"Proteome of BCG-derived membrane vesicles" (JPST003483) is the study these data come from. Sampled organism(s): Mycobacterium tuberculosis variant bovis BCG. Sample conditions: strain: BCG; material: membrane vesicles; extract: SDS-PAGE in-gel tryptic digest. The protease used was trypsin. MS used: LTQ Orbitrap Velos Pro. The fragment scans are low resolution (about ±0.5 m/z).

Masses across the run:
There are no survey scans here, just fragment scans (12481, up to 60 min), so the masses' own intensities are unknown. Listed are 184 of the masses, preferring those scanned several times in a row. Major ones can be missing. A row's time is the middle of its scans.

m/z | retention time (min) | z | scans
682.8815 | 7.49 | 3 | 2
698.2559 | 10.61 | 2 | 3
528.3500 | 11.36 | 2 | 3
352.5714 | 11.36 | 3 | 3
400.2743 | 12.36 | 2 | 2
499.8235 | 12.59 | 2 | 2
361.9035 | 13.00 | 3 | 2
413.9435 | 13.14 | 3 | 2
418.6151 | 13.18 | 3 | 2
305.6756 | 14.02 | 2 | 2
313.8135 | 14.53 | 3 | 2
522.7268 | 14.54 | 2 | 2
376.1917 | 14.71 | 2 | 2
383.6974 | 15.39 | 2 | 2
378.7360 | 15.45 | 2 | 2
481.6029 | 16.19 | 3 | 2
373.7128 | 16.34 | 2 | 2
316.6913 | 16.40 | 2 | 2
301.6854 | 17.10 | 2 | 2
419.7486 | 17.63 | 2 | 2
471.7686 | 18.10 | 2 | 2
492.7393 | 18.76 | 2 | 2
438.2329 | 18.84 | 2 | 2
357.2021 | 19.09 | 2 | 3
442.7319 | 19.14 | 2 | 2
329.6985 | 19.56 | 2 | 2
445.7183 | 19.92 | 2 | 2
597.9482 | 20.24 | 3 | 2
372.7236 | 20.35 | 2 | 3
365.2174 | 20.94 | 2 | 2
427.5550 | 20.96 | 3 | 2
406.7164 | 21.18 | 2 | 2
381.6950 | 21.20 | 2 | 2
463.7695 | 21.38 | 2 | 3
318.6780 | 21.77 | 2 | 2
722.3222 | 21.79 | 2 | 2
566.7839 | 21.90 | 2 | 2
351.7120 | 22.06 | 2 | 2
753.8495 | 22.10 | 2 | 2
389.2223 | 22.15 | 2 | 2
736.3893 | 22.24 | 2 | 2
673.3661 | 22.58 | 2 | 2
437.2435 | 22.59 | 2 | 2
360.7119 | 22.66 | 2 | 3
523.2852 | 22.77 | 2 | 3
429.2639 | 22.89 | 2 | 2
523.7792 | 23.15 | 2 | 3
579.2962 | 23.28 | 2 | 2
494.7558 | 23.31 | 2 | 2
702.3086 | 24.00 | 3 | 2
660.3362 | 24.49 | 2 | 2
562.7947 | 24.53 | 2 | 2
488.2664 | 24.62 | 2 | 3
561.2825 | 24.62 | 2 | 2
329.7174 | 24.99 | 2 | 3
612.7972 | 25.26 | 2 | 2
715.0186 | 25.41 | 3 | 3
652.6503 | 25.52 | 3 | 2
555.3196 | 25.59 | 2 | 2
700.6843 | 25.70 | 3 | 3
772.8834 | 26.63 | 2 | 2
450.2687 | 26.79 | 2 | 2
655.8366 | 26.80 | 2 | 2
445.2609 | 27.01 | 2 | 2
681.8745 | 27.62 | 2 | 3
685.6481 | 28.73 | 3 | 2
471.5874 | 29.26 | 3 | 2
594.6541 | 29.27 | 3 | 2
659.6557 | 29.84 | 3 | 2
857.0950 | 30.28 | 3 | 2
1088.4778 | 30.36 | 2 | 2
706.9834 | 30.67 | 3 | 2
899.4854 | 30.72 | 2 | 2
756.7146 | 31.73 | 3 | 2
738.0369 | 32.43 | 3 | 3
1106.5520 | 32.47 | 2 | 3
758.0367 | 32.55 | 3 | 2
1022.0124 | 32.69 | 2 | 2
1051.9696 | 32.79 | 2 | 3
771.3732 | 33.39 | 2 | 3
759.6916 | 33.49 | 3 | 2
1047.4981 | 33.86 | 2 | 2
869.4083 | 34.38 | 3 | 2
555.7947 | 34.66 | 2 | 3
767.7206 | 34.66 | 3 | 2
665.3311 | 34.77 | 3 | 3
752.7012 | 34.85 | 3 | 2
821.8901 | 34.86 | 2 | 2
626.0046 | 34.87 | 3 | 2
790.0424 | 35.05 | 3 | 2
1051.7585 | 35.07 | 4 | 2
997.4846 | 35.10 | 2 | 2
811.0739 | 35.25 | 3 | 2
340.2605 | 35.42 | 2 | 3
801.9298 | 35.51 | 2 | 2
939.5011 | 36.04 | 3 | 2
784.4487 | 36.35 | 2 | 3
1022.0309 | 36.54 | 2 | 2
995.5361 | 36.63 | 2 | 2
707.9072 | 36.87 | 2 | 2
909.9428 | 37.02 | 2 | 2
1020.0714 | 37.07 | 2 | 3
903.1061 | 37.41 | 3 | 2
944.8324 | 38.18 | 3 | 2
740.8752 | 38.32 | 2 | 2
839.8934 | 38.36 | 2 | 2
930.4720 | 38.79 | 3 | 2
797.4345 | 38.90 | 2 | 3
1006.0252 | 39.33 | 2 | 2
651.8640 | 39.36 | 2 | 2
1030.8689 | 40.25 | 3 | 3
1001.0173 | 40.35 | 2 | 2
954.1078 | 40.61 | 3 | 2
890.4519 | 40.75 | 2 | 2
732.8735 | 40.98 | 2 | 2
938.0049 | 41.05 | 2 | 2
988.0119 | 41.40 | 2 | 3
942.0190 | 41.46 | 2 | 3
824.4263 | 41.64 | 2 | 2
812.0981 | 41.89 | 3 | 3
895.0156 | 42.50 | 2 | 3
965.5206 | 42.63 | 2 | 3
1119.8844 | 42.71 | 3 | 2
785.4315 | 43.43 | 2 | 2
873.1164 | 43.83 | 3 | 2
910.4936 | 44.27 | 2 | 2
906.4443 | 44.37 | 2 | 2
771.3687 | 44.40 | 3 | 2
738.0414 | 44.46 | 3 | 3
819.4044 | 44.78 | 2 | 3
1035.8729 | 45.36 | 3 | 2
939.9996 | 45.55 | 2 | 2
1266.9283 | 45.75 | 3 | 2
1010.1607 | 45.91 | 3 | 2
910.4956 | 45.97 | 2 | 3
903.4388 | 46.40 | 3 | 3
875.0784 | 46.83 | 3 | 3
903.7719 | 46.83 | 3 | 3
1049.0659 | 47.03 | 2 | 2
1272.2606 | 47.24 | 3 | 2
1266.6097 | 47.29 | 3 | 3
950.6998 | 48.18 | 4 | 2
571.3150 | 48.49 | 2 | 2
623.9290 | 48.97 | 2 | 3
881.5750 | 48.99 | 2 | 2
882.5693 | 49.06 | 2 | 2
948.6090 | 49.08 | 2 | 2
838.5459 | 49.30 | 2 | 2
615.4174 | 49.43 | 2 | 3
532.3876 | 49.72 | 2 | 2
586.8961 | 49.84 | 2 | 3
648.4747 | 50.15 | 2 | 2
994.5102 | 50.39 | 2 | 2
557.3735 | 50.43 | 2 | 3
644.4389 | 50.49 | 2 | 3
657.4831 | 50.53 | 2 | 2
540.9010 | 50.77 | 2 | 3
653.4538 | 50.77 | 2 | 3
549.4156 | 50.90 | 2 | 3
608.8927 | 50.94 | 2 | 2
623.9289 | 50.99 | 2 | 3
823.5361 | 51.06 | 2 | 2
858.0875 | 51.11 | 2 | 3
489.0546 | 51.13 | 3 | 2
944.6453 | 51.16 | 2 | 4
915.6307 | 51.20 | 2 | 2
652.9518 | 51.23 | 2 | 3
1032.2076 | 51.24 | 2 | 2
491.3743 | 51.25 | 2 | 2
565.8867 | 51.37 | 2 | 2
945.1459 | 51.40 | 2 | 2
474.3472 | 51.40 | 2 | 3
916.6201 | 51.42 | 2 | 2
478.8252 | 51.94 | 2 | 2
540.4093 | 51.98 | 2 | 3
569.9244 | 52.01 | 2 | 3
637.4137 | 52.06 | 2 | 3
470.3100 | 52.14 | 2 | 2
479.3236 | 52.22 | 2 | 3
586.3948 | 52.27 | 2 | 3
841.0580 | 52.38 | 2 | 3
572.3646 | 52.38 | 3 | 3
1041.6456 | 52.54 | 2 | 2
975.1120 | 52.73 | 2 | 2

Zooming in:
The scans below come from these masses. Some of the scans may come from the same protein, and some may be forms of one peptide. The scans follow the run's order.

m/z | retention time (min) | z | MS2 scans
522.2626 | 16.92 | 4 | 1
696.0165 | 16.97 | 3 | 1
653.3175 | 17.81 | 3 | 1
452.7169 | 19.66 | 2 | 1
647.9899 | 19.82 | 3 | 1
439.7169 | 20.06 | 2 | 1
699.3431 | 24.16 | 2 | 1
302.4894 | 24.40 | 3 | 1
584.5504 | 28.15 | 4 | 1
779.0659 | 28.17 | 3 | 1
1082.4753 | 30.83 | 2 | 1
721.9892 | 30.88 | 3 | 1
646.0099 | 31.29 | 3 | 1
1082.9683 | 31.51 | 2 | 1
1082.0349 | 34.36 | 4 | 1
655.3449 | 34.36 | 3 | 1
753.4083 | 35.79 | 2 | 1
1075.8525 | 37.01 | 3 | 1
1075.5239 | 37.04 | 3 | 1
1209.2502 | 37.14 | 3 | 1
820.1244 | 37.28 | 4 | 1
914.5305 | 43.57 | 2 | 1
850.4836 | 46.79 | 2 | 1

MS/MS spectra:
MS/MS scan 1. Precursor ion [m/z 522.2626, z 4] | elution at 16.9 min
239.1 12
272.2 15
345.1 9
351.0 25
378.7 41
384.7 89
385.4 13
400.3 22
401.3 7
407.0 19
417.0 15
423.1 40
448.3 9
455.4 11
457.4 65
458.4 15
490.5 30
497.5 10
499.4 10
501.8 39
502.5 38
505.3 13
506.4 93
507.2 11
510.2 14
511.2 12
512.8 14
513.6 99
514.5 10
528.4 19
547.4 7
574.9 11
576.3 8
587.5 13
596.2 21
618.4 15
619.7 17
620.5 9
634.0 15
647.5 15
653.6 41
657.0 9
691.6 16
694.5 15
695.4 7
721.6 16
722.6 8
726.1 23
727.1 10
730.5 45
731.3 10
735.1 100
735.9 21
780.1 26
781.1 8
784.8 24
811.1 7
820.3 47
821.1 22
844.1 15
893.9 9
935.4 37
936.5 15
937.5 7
Fragment assignments:
272.2,y2
400.3,y3
528.4,y4
457.4,y9 2+
576.3,y11 2+
384.7,y11 3+
634.0,y12 2+
423.1,y12 3+
691.6,y13 2+
735.1,y14 2+
490.5,y14 3+
784.8,y15 2+
547.4,y16 3+
596.2,y17 3+
653.6,y19 3+
448.3,b4
618.4,b6
935.4,b9
587.5,b11 2+
730.5,b15 2+
780.1,b16 2+
844.1,b17 2+
811.1,y16-H2O 2+
820.3,y16 2+ or b8
401.3,y3 isotope
936.5,b9 isotope
Proposed sequence: KTAM[Oxidation]AVSDDTHTGGAVQKPR - 99%
Protein: Membrane protein (A4S10_00246, A0A0E8U447)

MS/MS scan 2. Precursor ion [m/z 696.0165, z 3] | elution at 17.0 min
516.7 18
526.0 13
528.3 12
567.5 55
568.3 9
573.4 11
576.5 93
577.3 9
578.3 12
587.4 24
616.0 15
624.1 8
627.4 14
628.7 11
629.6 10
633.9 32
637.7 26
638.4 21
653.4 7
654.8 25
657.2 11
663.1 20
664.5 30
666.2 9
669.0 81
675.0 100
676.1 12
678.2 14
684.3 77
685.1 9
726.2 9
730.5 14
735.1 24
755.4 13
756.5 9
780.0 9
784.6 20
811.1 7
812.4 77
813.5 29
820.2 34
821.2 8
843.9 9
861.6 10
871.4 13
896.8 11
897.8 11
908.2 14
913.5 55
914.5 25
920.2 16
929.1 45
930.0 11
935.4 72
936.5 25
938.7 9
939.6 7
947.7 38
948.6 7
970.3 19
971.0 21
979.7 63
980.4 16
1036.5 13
Same neutral mass as scan 1, at another charge and at about the same time. Recurring here: that scan's b16 2+, b17 2+, y4, y11 2+, y12 2+, y14 2+, y15 2+ and y19 3+.
Fragment assignments:
528.3,y4
627.4,y5
755.4,y7
812.4,y8
913.5,y9
526.0,y10 2+
576.5,y11 2+
633.9,y12 2+
735.1,y14 2+
784.6,y15 2+
929.1,y18 2+
979.7,y19 2+
653.4,y19 3+
935.4,b9
1036.5,b10
587.4,b11 2+
637.7,b12 2+
666.2,b13 2+
730.5,b15 2+
780.0,b16 2+
843.9,b17 2+
908.2,b18 2+
811.1,y16-H2O 2+
820.2,y16 2+ or b8
813.5,y8 isotope
914.5,y9 isotope
936.5,b9 isotope
Proposed sequence: KTAM[Oxidation]AVSDDTHTGGAVQKPR - 99%
Protein: Membrane protein (A4S10_00246, A0A0E8U447)

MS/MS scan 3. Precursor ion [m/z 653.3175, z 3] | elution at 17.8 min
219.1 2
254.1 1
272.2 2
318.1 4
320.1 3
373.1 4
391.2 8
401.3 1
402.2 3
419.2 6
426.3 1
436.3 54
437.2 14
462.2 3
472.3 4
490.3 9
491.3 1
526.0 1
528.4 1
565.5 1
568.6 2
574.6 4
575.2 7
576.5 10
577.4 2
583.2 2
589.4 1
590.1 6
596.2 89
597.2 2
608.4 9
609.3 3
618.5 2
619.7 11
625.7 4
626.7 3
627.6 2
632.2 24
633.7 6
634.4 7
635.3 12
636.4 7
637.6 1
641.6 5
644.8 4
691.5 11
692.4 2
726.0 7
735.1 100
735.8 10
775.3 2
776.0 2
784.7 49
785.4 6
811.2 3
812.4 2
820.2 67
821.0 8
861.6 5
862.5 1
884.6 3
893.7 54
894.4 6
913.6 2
Against scan 1, the neutral mass is about 128.09 Da lighter. Recurring here: that scan's y11 2+, y13 2+, y14 2+, y15 2+ and y17 3+. Shifted by that mass: scan 1's b4 to 320.1 (b3 here), b6 to 490.3 (b5 here).
Fragment assignments:
576.5,y11 2+
691.5,y13 2+
735.1,y14 2+
784.7,y15 2+
820.2,y16 2+
893.7,y17 2+
596.2,y17 3+
619.7,y18 3+
320.1,b3
391.2,b4
490.3,b5
373.1,b4-H2O
472.3,b5-H2O
491.3,b5 isotope
Proposed sequence: TAM[Oxidation]AVSDDTHTGGAVQKPR - 99%
Protein: Membrane protein (A4S10_00246, A0A0E8U447)

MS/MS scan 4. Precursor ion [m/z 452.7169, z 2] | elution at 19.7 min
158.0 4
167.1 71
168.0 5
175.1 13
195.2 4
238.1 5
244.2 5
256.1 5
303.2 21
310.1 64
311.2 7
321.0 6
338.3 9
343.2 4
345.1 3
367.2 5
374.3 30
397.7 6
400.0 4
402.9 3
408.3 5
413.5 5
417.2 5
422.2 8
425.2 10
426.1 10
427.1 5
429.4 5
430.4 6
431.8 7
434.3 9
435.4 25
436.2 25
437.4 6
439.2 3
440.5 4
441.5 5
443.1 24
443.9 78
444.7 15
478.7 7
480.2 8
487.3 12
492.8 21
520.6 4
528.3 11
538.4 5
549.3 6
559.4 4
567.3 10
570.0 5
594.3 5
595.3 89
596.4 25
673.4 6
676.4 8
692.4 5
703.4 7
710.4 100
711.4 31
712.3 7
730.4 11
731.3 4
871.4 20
Fragment assignments:
175.1,y1
338.3,y2
425.2,y3
538.4,y4
595.3,y5
710.4,y6
195.2,b1
310.1,b2
367.2,b3
480.2,b4
567.3,b5
730.4,b6
158.0,y1-NH3
408.3,y3-NH3
692.4,y6-H2O
549.3,b5-H2O
167.1,a1
443.9,p-H2O 2+
596.4,y5 isotope
711.4,y6 isotope
731.3,b6 isotope
Proposed sequence: [Carbamidomethyl]-HDGLSYR - 50% or H[Carbamidomethyl]DGLSYR - 40%
Protein: Membrane protein (A4S10_00246, A0A0E8U447)

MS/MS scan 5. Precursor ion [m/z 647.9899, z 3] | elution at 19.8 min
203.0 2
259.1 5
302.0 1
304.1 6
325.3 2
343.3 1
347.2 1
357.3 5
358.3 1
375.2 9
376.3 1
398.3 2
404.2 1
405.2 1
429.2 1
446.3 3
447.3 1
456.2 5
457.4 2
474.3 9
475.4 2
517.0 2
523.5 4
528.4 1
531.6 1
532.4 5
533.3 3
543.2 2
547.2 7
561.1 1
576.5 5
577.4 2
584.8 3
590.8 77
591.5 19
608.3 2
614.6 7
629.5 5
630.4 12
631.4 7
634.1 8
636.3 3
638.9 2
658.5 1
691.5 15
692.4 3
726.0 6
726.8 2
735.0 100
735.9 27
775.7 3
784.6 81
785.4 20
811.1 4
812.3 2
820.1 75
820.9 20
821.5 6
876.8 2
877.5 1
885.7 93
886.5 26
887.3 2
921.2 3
Compared with scan 3, the neutral mass is about 15.98 Da lighter. The peaks in common include scan 3's y11 2+, y13 2+, y14 2+, y15 2+ and y16 2+. Shifted by that mass, divided by the ion's charge: scan 3's b3 to 304.1, b4 to 375.2, b5 to 474.3, y17 2+ to 885.7, y17 3+ to 590.8.
Fragment assignments:
576.5,y11 2+
634.1,y12 2+
691.5,y13 2+
735.0,y14 2+
784.6,y15 2+
820.1,y16 2+
885.7,y17 2+
590.8,y17 3+
921.2,y18 2+
304.1,b3
375.2,b4
474.3,b5
456.2,b5-H2O
376.3,b4 isotope
457.4,b5-H2O isotope
475.4,b5 isotope
Proposed sequence: TAMAVSDDTHTGGAVQKPR - 99%
Protein: Membrane protein (A4S10_00246, A0A0E8U447)

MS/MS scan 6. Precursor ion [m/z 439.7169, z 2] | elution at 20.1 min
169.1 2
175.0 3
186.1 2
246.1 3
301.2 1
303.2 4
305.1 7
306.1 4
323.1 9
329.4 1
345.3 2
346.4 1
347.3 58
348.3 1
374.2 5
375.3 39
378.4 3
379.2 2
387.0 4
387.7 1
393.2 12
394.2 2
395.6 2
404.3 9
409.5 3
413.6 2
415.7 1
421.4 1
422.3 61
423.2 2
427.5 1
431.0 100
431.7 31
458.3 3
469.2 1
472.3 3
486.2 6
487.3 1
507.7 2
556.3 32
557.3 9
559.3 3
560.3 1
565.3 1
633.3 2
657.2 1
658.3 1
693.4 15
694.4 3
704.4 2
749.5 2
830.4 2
Fragment assignments:
175.0,y1
246.1,y2
393.2,y3
556.3,y4
693.4,y5
347.3,y5 2+
404.3,y6 2+
186.1,b2
323.1,b3
486.2,b4
375.3,y3-H2O
305.1,b3-H2O
431.0,p-H2O 2+
431.7,p-NH3 2+
394.2,y3 isotope
487.3,b4 isotope
557.3,y4 isotope
694.4,y5 isotope
Proposed sequence: ANHYFAR - 99%
Protein: Membrane protein (A4S10_00246, A0A0E8U447)

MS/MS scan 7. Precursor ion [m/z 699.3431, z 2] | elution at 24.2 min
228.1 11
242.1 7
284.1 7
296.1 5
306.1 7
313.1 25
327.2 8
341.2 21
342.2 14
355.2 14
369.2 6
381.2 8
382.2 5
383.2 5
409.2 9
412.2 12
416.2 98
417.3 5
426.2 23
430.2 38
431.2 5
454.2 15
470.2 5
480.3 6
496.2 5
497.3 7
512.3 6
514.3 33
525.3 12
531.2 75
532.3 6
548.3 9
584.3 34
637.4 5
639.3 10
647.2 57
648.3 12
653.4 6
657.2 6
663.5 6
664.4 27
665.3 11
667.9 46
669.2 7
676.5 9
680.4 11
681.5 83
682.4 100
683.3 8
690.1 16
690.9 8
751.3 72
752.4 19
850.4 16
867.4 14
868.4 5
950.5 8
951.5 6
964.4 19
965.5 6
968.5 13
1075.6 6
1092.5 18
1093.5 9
Fragment assignments:
430.2,y4
531.2,y5
751.3,y7
850.4,y8
964.4,y9
1092.5,y10
306.1,b2
548.3,b4
647.2,b5
867.4,b7
968.5,b8
412.2,y4-H2O
1075.6,y10-NH3
416.2,b3-H2O
417.3,b3-H2O isotope
431.2,y4 isotope
532.3,y5 isotope
648.3,b5 isotope
752.4,y7 isotope
868.4,b7 isotope
965.5,y9 isotope
1093.5,y10 isotope
Proposed sequence: [Carbamidomethyl]-FTQNVGYTPEGK - 75%
Protein: Membrane protein (A4S10_00246, A0A0E8U447), if the peptide is right

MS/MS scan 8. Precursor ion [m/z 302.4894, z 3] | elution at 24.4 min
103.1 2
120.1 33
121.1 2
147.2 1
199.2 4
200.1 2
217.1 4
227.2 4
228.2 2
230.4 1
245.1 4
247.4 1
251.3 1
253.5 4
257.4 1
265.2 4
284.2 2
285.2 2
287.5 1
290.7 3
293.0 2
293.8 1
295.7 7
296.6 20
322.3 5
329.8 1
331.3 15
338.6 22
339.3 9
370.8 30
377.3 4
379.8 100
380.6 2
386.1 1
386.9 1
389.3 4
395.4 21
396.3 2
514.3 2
Fragment assignments:
377.3,y3
331.3,y5 2+
379.8,y6 2+
245.1,b2
265.2,b4 2+
370.8,y6-H2O 2+
227.2,b2-H2O
217.1,a2
296.6,p-H2O 3+
120.1,immonium F
Proposed sequence: FPFHTEK - 98%
Protein: Membrane protein (A4S10_00246, A0A0E8U447)

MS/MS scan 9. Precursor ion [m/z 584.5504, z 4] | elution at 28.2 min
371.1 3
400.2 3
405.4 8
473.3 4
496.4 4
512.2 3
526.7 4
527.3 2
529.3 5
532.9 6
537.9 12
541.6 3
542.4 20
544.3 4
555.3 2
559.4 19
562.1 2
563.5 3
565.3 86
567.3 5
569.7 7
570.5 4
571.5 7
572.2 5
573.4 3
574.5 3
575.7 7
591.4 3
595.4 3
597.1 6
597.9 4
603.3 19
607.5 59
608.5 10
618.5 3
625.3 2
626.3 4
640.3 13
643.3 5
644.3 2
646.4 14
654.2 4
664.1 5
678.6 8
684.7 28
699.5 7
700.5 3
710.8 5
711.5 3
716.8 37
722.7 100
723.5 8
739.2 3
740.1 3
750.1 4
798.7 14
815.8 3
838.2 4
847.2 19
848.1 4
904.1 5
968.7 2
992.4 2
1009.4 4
Fragment assignments:
595.4,y5
607.5,y10 2+
405.4,y10 3+
798.7,y14 2+
565.3,y15 3+
603.3,y16 3+
646.4,y17 3+
684.7,y18 3+
722.7,y19 3+
400.2,b4
529.3,b5
643.3,b6
1009.4,b10
847.2,y15 2+ or y7
644.3,b6 isotope
Proposed sequence: GLNDENPPTAIPLRHDGLSYR - 99%
Protein: Membrane protein (A4S10_00246, A0A0E8U447)

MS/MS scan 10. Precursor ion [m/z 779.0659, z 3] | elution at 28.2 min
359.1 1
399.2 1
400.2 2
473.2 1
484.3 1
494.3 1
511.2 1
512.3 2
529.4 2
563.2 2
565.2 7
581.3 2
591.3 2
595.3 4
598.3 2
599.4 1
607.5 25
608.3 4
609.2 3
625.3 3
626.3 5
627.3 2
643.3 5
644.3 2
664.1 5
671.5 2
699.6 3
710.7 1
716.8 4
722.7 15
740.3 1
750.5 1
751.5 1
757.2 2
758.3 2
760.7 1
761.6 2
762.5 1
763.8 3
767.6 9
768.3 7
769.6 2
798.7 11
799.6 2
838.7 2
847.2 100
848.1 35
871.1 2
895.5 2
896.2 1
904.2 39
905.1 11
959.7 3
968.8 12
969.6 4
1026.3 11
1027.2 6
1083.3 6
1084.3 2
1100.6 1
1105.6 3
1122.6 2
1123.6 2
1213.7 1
Same neutral mass as scan 9, at another charge and at about the same time. The peaks in common include scan 9's b6, y5, y10 2+, y14 2+ and y19 3+.
Fragment assignments:
595.3,y5
607.5,y10 2+
664.1,y11 2+
699.6,y12 2+
798.7,y14 2+
904.2,y16 2+
968.8,y17 2+
1026.3,y18 2+
1083.3,y19 2+
722.7,y19 3+
643.3,b6
1122.6,b11
512.3,b5-NH3
625.3,b6-H2O
626.3,b6-NH3
847.2,y15 2+ or y7
627.3,b6-NH3 isotope
644.3,b6 isotope
1123.6,b11 isotope
Proposed sequence: GLNDENPPTAIPLRHDGLSYR - 99%
Protein: Membrane protein (A4S10_00246, A0A0E8U447)

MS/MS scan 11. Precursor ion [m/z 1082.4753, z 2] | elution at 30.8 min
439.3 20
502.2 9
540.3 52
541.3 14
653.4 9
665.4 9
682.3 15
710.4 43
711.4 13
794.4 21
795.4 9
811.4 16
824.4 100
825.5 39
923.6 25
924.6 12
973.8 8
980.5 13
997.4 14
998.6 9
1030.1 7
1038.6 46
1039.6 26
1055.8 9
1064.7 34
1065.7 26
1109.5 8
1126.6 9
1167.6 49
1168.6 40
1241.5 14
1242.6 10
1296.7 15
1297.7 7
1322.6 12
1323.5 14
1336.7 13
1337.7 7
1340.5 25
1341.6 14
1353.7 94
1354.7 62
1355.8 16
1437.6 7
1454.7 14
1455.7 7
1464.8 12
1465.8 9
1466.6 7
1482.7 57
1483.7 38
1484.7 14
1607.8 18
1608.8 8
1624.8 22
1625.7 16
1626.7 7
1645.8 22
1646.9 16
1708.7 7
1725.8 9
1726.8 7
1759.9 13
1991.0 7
Fragment assignments:
439.3,y3
540.3,y4
653.4,y5
710.4,y6
824.4,y7
923.6,y8
1038.6,y9
1167.6,y10
1296.7,y11
1353.7,y12
1482.7,y13
1645.8,y14
1759.9,y15
682.3,b6
811.4,b7
997.4,b9
1126.6,b10
1241.5,b11
1340.5,b12
1454.7,b13
1624.8,b15
1725.8,b16
1336.7,y12-NH3
1464.8,y13-H2O
502.2,b5-NH3
665.4,b6-NH3
794.4,b7-NH3
980.5,b9-NH3
1109.5,b10-NH3
1322.6,b12-H2O
1323.5,b12-NH3
1437.6,b13-NH3
1708.7,b16-NH3
541.3,y4 isotope
711.4,y6 isotope
795.4,b7-NH3 isotope
825.5,y7 isotope
924.6,y8 isotope
998.6,b9 isotope
1039.6,y9 isotope
1168.6,y10 isotope
1242.6,b11 isotope
1297.7,y11 isotope
1337.7,y12-NH3 isotope
1341.6,b12 isotope
1354.7,y12 isotope
1455.7,b13 isotope
1465.8,y13-H2O isotope
1483.7,y13 isotope
1625.7,b15 isotope
1646.9,y14 isotope
1726.8,b16 isotope
Proposed sequence: AFDANYEGEEDVNGLTTYR - 99%
Protein: Membrane protein (A4S10_00246, A0A0E8U447)

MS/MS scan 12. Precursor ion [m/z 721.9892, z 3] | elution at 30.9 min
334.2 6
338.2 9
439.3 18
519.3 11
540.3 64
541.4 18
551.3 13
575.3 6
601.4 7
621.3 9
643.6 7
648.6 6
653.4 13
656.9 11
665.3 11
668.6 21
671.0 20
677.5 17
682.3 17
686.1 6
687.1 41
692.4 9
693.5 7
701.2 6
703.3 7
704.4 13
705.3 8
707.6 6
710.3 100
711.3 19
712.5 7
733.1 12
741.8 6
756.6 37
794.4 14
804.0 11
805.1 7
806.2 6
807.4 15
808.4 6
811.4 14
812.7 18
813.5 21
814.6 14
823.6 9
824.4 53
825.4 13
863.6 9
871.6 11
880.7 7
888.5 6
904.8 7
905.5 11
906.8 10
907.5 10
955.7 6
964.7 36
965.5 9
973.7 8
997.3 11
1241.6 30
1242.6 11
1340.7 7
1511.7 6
The same neutral mass as scan 11, at another charge and at about the same time. Shared peaks include that scan's b7, b11, b12, y3, y4, y5, y6 and y7.
Fragment assignments:
338.2,y2
439.3,y3
540.3,y4
653.4,y5
710.3,y6
824.4,y7
677.5,y12 2+
741.8,y13 2+
823.6,y14 2+
880.7,y15 2+
973.7,y17 2+
334.2,b3
519.3,b5
682.3,b6
811.4,b7
1241.6,b11
621.3,b11 2+
1340.7,b12
671.0,b12 2+
1511.7,b14
756.6,b14 2+
863.6,b16 2+
692.4,y6-H2O
807.4,y7-NH3
575.3,y10-H2O 2+
668.6,y12-H2O 2+
733.1,y13-H2O 2+
871.6,y15-H2O 2+
964.7,y17-H2O 2+
665.3,b6-NH3
794.4,b7-NH3
804.0,b15-H2O 2+
541.4,y4 isotope
711.3,y6 isotope
808.4,y7-NH3 isotope
825.4,y7 isotope
1242.6,b11 isotope
Proposed sequence: AFDANYEGEEDVNGLTTYR - 99%
Protein: Membrane protein (A4S10_00246, A0A0E8U447)

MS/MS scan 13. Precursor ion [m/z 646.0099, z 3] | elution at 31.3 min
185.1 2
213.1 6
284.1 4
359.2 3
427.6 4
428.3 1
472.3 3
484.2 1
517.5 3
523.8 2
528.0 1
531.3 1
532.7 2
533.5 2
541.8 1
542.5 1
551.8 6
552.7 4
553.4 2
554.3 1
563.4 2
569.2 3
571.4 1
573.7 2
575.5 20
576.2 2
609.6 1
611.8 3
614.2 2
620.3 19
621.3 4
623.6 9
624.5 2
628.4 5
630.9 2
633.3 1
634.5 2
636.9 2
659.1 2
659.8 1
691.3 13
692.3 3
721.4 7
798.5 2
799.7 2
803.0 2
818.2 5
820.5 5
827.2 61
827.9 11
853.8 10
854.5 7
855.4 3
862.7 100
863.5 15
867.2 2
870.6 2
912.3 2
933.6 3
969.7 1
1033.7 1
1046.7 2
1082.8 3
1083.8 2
Fragment assignments:
620.3,y6
691.3,y7
854.5,y8
827.2,y15 2+
551.8,y15 3+
862.7,y16 2+
575.5,y16 3+
213.1,b2
284.1,b3
1082.8,b10
623.6,b11 2+
853.8,y16-H2O 2+ or y16-NH3 2+
621.3,y6 isotope
692.3,y7 isotope
855.4,y8 isotope
1083.8,b10 isotope
Proposed sequence: LVAPLKYPSLYAGDEDGK - 99%
Protein: Membrane protein (A4S10_00246, A0A0E8U447)

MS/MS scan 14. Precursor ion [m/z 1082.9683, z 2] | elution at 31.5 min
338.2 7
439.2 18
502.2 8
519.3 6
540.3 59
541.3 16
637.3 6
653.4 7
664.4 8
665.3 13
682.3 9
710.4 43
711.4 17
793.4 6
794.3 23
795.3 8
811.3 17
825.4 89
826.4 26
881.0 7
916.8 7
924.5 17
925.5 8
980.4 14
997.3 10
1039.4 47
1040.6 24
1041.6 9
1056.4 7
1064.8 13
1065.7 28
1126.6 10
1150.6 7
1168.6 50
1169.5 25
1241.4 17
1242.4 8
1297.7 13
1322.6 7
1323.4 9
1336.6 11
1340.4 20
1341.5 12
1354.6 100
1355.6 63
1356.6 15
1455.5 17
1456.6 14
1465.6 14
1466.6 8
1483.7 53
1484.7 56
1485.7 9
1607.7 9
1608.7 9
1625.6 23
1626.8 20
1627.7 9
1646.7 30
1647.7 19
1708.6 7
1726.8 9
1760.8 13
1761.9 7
Compared with scan 12, this peptide measures about 0.98 Da heavier. Recurring here: scan 12's b11, b12, y2, y3, y4, y5, y6 and y15 2+.
Fragment assignments:
338.2,y2
439.2,y3
540.3,y4
653.4,y5
710.4,y6
825.4,y7
924.5,y8
1039.4,y9
1168.6,y10
1297.7,y11
1354.6,y12
1483.7,y13
1646.7,y14
1760.8,y15
881.0,y15 2+
916.8,y16 2+
519.3,b5
682.3,b6
811.3,b7
997.3,b9
1126.6,b10
1241.4,b11
1340.4,b12
1455.5,b13
1625.6,b15
1726.8,b16
1150.6,y10-H2O
1336.6,y12-H2O
1465.6,y13-H2O
502.2,b5-NH3
665.3,b6-NH3
793.4,b7-H2O
794.3,b7-NH3
980.4,b9-NH3
1322.6,b12-H2O
1323.4,b12-NH3
1607.7,b15-H2O
1708.6,b16-H2O
541.3,y4 isotope
711.4,y6 isotope
795.3,b7-NH3 isotope
826.4,y7 isotope
925.5,y8 isotope
1040.6,y9 isotope
1169.5,y10 isotope
1242.4,b11 isotope
1341.5,b12 isotope
1355.6,y12 isotope
1456.6,b13 isotope
1484.7,y13 isotope
1608.7,b15-H2O isotope
1626.8,b15 isotope
1647.7,y14 isotope
1761.9,y15 isotope
Proposed sequence: AFDANYEGEEDVN[Deamidated]GLTTYR - 99%
Protein: Membrane protein (A4S10_00246, A0A0E8U447)

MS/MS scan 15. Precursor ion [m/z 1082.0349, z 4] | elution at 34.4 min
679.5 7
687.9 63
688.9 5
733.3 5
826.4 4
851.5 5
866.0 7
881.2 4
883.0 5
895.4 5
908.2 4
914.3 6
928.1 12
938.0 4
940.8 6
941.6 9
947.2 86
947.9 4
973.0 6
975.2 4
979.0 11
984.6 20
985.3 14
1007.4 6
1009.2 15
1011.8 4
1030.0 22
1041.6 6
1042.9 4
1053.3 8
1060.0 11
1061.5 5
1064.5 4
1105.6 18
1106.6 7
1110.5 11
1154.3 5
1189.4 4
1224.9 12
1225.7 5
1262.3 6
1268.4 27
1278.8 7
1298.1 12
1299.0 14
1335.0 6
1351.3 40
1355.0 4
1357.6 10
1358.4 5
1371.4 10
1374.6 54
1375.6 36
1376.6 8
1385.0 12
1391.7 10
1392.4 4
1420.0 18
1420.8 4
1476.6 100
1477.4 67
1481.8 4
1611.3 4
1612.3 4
Fragment assignments:
1105.6,y9
1374.6,y12
895.4,b17 2+
1009.2,b19 2+
1060.0,b20 2+
1110.5,b21 2+
1189.4,b23 2+
1224.9,b24 2+
1298.1,b25 2+
1391.7,b26 2+
928.1,b26 3+
1420.0,b27 2+
947.2,b27 3+
984.6,b28 3+
1357.6,y12-NH3
941.6,a9
1268.4,y23 2+ or b36 3+
1476.6,y27 2+ or b28 2+
1106.6,y9 isotope
1375.6,y12 isotope
Proposed sequence: LVAPLKYPSLYAGDEDGKVTTSAAM[Oxidation]WGLPGDPNEQITM[Oxidation]TR - 90%
Protein: Membrane protein (A4S10_00246, A0A0E8U447)

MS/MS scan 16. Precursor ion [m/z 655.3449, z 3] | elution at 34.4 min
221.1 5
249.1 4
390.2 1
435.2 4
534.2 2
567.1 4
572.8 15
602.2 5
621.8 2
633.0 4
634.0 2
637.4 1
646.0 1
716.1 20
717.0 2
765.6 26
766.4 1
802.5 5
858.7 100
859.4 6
Fragment assignments:
765.6,y14 2+
858.7,y15 2+
572.8,y15 3+
249.1,b2
435.2,b3
602.2,b11 2+
221.1,a2
716.1,b13 2+ or y13 2+
Proposed sequence: TFWVDPVSGTIVKETER - 90%
Protein: Membrane protein (A4S10_00246, A0A0E8U447)

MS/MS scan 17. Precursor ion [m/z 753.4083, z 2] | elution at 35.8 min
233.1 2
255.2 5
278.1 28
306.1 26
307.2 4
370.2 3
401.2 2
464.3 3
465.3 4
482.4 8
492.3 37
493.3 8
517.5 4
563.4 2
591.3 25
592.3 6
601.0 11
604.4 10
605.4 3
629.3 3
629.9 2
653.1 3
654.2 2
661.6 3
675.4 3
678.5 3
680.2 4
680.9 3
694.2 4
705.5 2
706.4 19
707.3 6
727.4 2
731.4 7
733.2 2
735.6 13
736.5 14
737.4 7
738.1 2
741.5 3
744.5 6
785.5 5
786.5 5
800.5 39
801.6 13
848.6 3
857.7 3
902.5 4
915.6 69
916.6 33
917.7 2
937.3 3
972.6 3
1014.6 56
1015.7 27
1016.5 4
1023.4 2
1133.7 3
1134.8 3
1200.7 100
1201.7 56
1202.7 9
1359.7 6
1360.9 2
Fragment assignments:
517.5,y5
604.4,y6
800.5,y8
915.6,y9
1014.6,y10
1200.7,y11
601.0,y11 2+
306.1,b2
492.3,b3
591.3,b4
706.4,b5
902.5,b7
1359.7,b12
785.5,b6-H2O
278.1,a2
464.3,a3
563.4,a4
678.5,a5
744.5,p-H2O 2+
493.3,b3 isotope
592.3,b4 isotope
605.4,y6 isotope
707.3,b5 isotope
801.6,y8 isotope
916.6,y9 isotope
1015.7,y10 isotope
1201.7,y11 isotope
1360.9,b12 isotope
Proposed sequence: [Carbamidomethyl]-TFWVDPVSGTIVK - 70%
Protein: Membrane protein (A4S10_00246, A0A0E8U447), if the peptide is right

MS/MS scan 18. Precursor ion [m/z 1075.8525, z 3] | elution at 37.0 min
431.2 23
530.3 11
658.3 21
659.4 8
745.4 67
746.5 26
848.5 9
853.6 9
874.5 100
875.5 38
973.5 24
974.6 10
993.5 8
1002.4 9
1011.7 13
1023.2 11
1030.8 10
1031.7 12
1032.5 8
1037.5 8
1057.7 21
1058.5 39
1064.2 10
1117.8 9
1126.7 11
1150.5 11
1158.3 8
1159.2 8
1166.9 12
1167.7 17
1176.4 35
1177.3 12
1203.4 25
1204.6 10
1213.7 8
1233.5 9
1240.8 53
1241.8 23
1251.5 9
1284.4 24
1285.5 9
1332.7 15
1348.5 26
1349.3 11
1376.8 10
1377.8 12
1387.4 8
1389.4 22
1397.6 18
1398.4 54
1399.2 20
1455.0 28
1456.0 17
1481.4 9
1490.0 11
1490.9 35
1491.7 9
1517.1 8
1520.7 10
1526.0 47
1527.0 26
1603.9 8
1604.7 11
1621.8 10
Fragment assignments:
431.2,y4
530.3,y5
658.3,y6
745.4,y7
874.5,y8
973.5,y9
1332.7,y12
1520.7,y14
1621.8,y15
1037.5,y28 3+
1213.7,b11
1604.7,b14
853.6,b15 2+
1176.4,b21 2+
1240.8,b22 2+
1284.4,b23 2+
1348.5,b24 2+
1398.4,b25 2+
1490.9,b27 2+
1526.0,b28 2+
1377.8,y25-H2O 2+
1167.7,b21-H2O 2+
659.4,y6 isotope
746.5,y7 isotope
875.5,y8 isotope
974.6,y9 isotope
Proposed sequence: DPLKPEVTFADYQ[Deamidated]VTSTEETVESQVNAAR - 70% or DPLKPEVTFADYQVTSTEETVESQVNAAR as its M+1 isotope - 15%
Protein: Membrane protein (A4S10_00246, A0A0E8U447)

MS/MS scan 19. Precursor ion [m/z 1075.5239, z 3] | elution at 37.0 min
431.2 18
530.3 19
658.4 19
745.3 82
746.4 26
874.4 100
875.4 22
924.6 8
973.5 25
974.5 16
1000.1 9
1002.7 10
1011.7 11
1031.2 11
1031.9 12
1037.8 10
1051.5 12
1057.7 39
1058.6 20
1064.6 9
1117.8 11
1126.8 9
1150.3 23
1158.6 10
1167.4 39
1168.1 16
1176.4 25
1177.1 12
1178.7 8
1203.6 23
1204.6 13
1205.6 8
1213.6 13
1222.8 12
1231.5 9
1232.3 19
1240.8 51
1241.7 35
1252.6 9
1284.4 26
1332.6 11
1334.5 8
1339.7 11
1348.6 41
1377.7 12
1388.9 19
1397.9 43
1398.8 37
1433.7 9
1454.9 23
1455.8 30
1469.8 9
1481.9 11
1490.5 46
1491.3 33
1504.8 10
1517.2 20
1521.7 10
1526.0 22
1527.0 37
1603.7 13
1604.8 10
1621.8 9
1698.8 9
Fragment assignments:
431.2,y4
530.3,y5
658.4,y6
745.3,y7
874.4,y8
973.5,y9
1203.6,y11
1332.6,y12
1433.7,y13
1621.8,y15
1213.6,b11
1504.8,b13
1011.7,b18 2+
1126.8,b20 2+
1176.4,b21 2+
1240.8,b22 2+
1284.4,b23 2+
1348.6,b24 2+
1397.9,b25 2+
1454.9,b26 2+
1490.5,b27 2+
1526.0,b28 2+
1002.7,b18-H2O 2+
1117.8,b20-H2O 2+
1388.9,b25-H2O 2+
1517.2,b28-NH3 2+ or b28-H2O 2+
1603.7,b14 or y15-H2O
746.4,y7 isotope
875.4,y8 isotope
974.5,y9 isotope
1204.6,y11 isotope
Proposed sequence: DPLKPEVTFADYQVTSTEETVESQVNAAR - 99%
Protein: Membrane protein (A4S10_00246, A0A0E8U447)

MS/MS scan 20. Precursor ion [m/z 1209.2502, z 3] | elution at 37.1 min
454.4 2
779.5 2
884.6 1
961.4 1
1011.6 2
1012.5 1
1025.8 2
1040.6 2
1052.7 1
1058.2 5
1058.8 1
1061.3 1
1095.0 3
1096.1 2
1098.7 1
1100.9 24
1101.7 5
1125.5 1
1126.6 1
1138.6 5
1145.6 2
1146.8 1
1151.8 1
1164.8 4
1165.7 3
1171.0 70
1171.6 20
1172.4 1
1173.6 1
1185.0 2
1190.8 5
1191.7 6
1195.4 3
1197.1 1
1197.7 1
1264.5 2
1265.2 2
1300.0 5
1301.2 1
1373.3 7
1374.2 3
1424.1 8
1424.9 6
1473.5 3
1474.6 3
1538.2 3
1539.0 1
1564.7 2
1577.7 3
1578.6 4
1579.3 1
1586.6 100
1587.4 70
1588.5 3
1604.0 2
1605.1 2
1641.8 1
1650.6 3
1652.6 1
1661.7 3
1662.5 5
Fragment assignments:
1300.0,y23 2+
1424.1,y25 2+
1538.2,y27 2+
1586.6,y28 2+
1650.6,y29 2+
1100.9,y29 3+
1138.6,y30 3+
1171.0,y31 3+
1661.7,b30 2+
1577.7,y28-H2O 2+
Proposed sequence: DPLKPEVTFADYQVTSTEETVESQVN[Deamidated]AARDER - 60% or DPLKPEVTFADYQVTSTEETVESQ[Deamidated]VNAARDER - 15% or DPLKPEVTFADYQ[Deamidated]VTSTEETVESQVNAARDER - 10%
Protein: Membrane protein (A4S10_00246, A0A0E8U447)

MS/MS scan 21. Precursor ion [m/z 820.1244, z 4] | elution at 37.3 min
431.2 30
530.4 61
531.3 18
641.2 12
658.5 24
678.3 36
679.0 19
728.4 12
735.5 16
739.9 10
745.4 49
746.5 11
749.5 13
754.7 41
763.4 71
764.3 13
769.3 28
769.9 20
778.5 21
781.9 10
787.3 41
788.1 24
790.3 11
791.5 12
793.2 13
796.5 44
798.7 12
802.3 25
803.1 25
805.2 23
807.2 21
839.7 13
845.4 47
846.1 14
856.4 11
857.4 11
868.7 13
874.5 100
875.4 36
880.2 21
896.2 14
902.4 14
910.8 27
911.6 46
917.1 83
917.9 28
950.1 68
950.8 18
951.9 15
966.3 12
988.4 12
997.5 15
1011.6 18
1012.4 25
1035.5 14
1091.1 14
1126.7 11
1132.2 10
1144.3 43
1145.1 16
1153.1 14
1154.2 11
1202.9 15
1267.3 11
Fragment assignments:
431.2,y4
530.4,y5
658.5,y6
745.4,y7
874.5,y8
787.3,y14 2+
1153.1,b20 2+
1202.9,b21 2+
1267.3,b22 2+
728.4,y7-NH3
856.4,y8-H2O
857.4,y8-NH3
531.3,y5 isotope
746.5,y7 isotope
875.4,y8 isotope
Proposed sequence: DPLKPEVTFADYQVTSTEETVESQVNAAR with an iron(III) ion in place of three protons (+52.911 Da); the site is not settled - 40%
Protein: Membrane protein (A4S10_00246, A0A0E8U447), if the peptide is right

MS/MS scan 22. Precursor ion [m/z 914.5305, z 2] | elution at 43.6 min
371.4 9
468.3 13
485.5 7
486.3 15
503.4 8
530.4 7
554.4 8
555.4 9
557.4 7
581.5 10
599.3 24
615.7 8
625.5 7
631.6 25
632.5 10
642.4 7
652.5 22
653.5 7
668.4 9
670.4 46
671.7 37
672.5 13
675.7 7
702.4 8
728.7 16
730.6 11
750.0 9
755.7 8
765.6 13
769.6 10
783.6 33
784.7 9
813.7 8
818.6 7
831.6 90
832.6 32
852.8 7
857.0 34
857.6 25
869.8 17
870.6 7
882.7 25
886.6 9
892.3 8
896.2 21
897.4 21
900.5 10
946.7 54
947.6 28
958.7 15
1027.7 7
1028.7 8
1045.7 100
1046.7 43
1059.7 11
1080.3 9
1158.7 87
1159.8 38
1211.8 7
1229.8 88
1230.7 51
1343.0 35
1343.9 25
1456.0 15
Fragment assignments:
530.4,y4
631.6,y5
730.6,y6
831.6,y7
946.7,y8
1045.7,y9
1158.7,y10
1229.8,y11
615.7,y11 2+
1343.0,y12
1456.0,y13
728.7,y13 2+
857.0,y16 2+
486.3,b5
599.3,b6
670.4,b7
783.6,b8
882.7,b9
1027.7,y9-H2O
1028.7,y9-NH3
1211.8,y11-H2O
468.3,b5-H2O
581.5,b6-H2O
652.5,b7-H2O
765.6,b8-H2O
642.4,a7
755.7,a8
813.7,y15 2+ or y7-H2O
632.5,y5 isotope
784.7,b8 isotope
832.6,y7 isotope
947.6,y8 isotope
1046.7,y9 isotope
1159.8,y10 isotope
1230.7,y11 isotope
1343.9,y12 isotope
Proposed sequence: DSGLLLAIVDTVTLNRK - 99%
Protein: Membrane protein (A4S10_00246, A0A0E8U447)

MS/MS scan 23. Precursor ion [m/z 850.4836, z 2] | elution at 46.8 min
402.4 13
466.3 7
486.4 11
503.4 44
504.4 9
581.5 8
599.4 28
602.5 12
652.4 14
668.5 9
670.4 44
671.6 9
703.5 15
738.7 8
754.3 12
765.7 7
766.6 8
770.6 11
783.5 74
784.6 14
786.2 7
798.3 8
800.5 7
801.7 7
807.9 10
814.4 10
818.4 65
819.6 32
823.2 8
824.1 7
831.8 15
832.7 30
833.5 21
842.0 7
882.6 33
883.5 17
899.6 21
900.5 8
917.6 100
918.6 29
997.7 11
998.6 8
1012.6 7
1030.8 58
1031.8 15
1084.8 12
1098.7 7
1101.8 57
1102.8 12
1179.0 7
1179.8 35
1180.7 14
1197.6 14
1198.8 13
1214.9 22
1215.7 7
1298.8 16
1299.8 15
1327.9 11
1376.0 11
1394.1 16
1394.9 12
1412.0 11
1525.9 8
Against scan 22, the neutral mass is about 128.09 Da lighter. Shared peaks include that scan's b5, b6, b7, b8 and b9. Shifted by that mass: that scan's y4 to 402.4 (y3 here), y5 to 503.4 (y4 here), y6 to 602.5 (y5 here), y7 to 703.5 (y6 here), y8 to 818.4 (y7 here).
Fragment assignments:
402.4,y3
503.4,y4
602.5,y5
703.5,y6
818.4,y7
917.6,y8
1030.8,y9
1101.8,y10
1214.9,y11
1327.9,y12
486.4,b5
599.4,b6
670.4,b7
783.5,b8
882.6,b9
997.7,b10
1098.7,b11
1197.6,b12
1298.8,b13
1412.0,b14
1525.9,b15
800.5,y7-H2O
899.6,y8-H2O
1012.6,y9-H2O
1084.8,y10-NH3
581.5,b6-H2O
652.4,b7-H2O
765.7,b8-H2O
766.6,b8-NH3
1179.8,b12-H2O
504.4,y4 isotope
671.6,b7 isotope
784.6,b8 isotope
883.5,b9 isotope
918.6,y8 isotope
998.6,b10 isotope
1031.8,y9 isotope
1102.8,y10 isotope
1180.7,b12-H2O isotope
1198.8,b12 isotope
1215.7,y11 isotope
1299.8,b13 isotope
Proposed sequence: DSGLLLAIVDTVTLNR - 99%
Protein: Membrane protein (A4S10_00246, A0A0E8U447)

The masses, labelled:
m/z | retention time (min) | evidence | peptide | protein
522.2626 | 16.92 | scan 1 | KTAM[Oxidation]AVSDDTHTGGAVQKPR | Membrane protein (A0A0E8U447)
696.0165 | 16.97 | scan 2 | KTAM[Oxidation]AVSDDTHTGGAVQKPR | Membrane protein (A0A0E8U447)
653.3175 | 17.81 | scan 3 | TAM[Oxidation]AVSDDTHTGGAVQKPR | Membrane protein (A0A0E8U447)
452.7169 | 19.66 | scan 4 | [Carbamidomethyl]-HDGLSYR (site uncertain) | Membrane protein (A0A0E8U447)
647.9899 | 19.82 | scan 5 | TAMAVSDDTHTGGAVQKPR | Membrane protein (A0A0E8U447)
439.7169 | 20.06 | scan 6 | ANHYFAR | Membrane protein (A0A0E8U447)
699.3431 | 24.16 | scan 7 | [Carbamidomethyl]-FTQNVGYTPEGK (uncertain) | Membrane protein (A0A0E8U447), if the peptide is right
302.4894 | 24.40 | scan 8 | FPFHTEK | Membrane protein (A0A0E8U447)
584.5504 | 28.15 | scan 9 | GLNDENPPTAIPLRHDGLSYR | Membrane protein (A0A0E8U447)
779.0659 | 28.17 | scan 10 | GLNDENPPTAIPLRHDGLSYR | Membrane protein (A0A0E8U447)
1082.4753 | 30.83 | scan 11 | AFDANYEGEEDVNGLTTYR | Membrane protein (A0A0E8U447)
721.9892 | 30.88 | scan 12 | AFDANYEGEEDVNGLTTYR | Membrane protein (A0A0E8U447)
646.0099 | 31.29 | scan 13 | LVAPLKYPSLYAGDEDGK | Membrane protein (A0A0E8U447)
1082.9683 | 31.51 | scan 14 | AFDANYEGEEDVN[Deamidated]GLTTYR | Membrane protein (A0A0E8U447)
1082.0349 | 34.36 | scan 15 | LVAPLKYPSLYAGDEDGKVTTSAAM[Oxidation]WGLPGDPNEQITM[Oxidation]TR | Membrane protein (A0A0E8U447)
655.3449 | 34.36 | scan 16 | TFWVDPVSGTIVKETER | Membrane protein (A0A0E8U447)
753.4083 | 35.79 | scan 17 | [Carbamidomethyl]-TFWVDPVSGTIVK (uncertain) | Membrane protein (A0A0E8U447), if the peptide is right
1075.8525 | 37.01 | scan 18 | DPLKPEVTFADYQ[Deamidated]VTSTEETVESQVNAAR (uncertain) | Membrane protein (A0A0E8U447)
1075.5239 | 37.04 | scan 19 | DPLKPEVTFADYQVTSTEETVESQVNAAR | Membrane protein (A0A0E8U447)
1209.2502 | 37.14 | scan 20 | DPLKPEVTFADYQVTSTEETVESQVN[Deamidated]AARDER (uncertain) | Membrane protein (A0A0E8U447)
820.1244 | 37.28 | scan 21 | DPLKPEVTFADYQVTSTEETVESQVNAAR with an iron(III) ion in place of three protons (+52.911 Da); the site is not settled (only a guess) | Membrane protein (A0A0E8U447), if the peptide is right
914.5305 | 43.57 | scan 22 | DSGLLLAIVDTVTLNRK | Membrane protein (A0A0E8U447)
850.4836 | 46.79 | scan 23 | DSGLLLAIVDTVTLNR | Membrane protein (A0A0E8U447)

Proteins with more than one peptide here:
- Scans 1, 2, 3, 4, 5, 6, 8, 9, 10, 11, 12, 13, 14, 15, 16, 18, 19, 20, 22 and 23: 14 peptides of Membrane protein (A4S10_00246, A0A0E8U447). These scans cover residues 107-170, 183-201, 214-253 and 260-315 of its 426 residues. Scans 7, 17 and 21 may belong here too.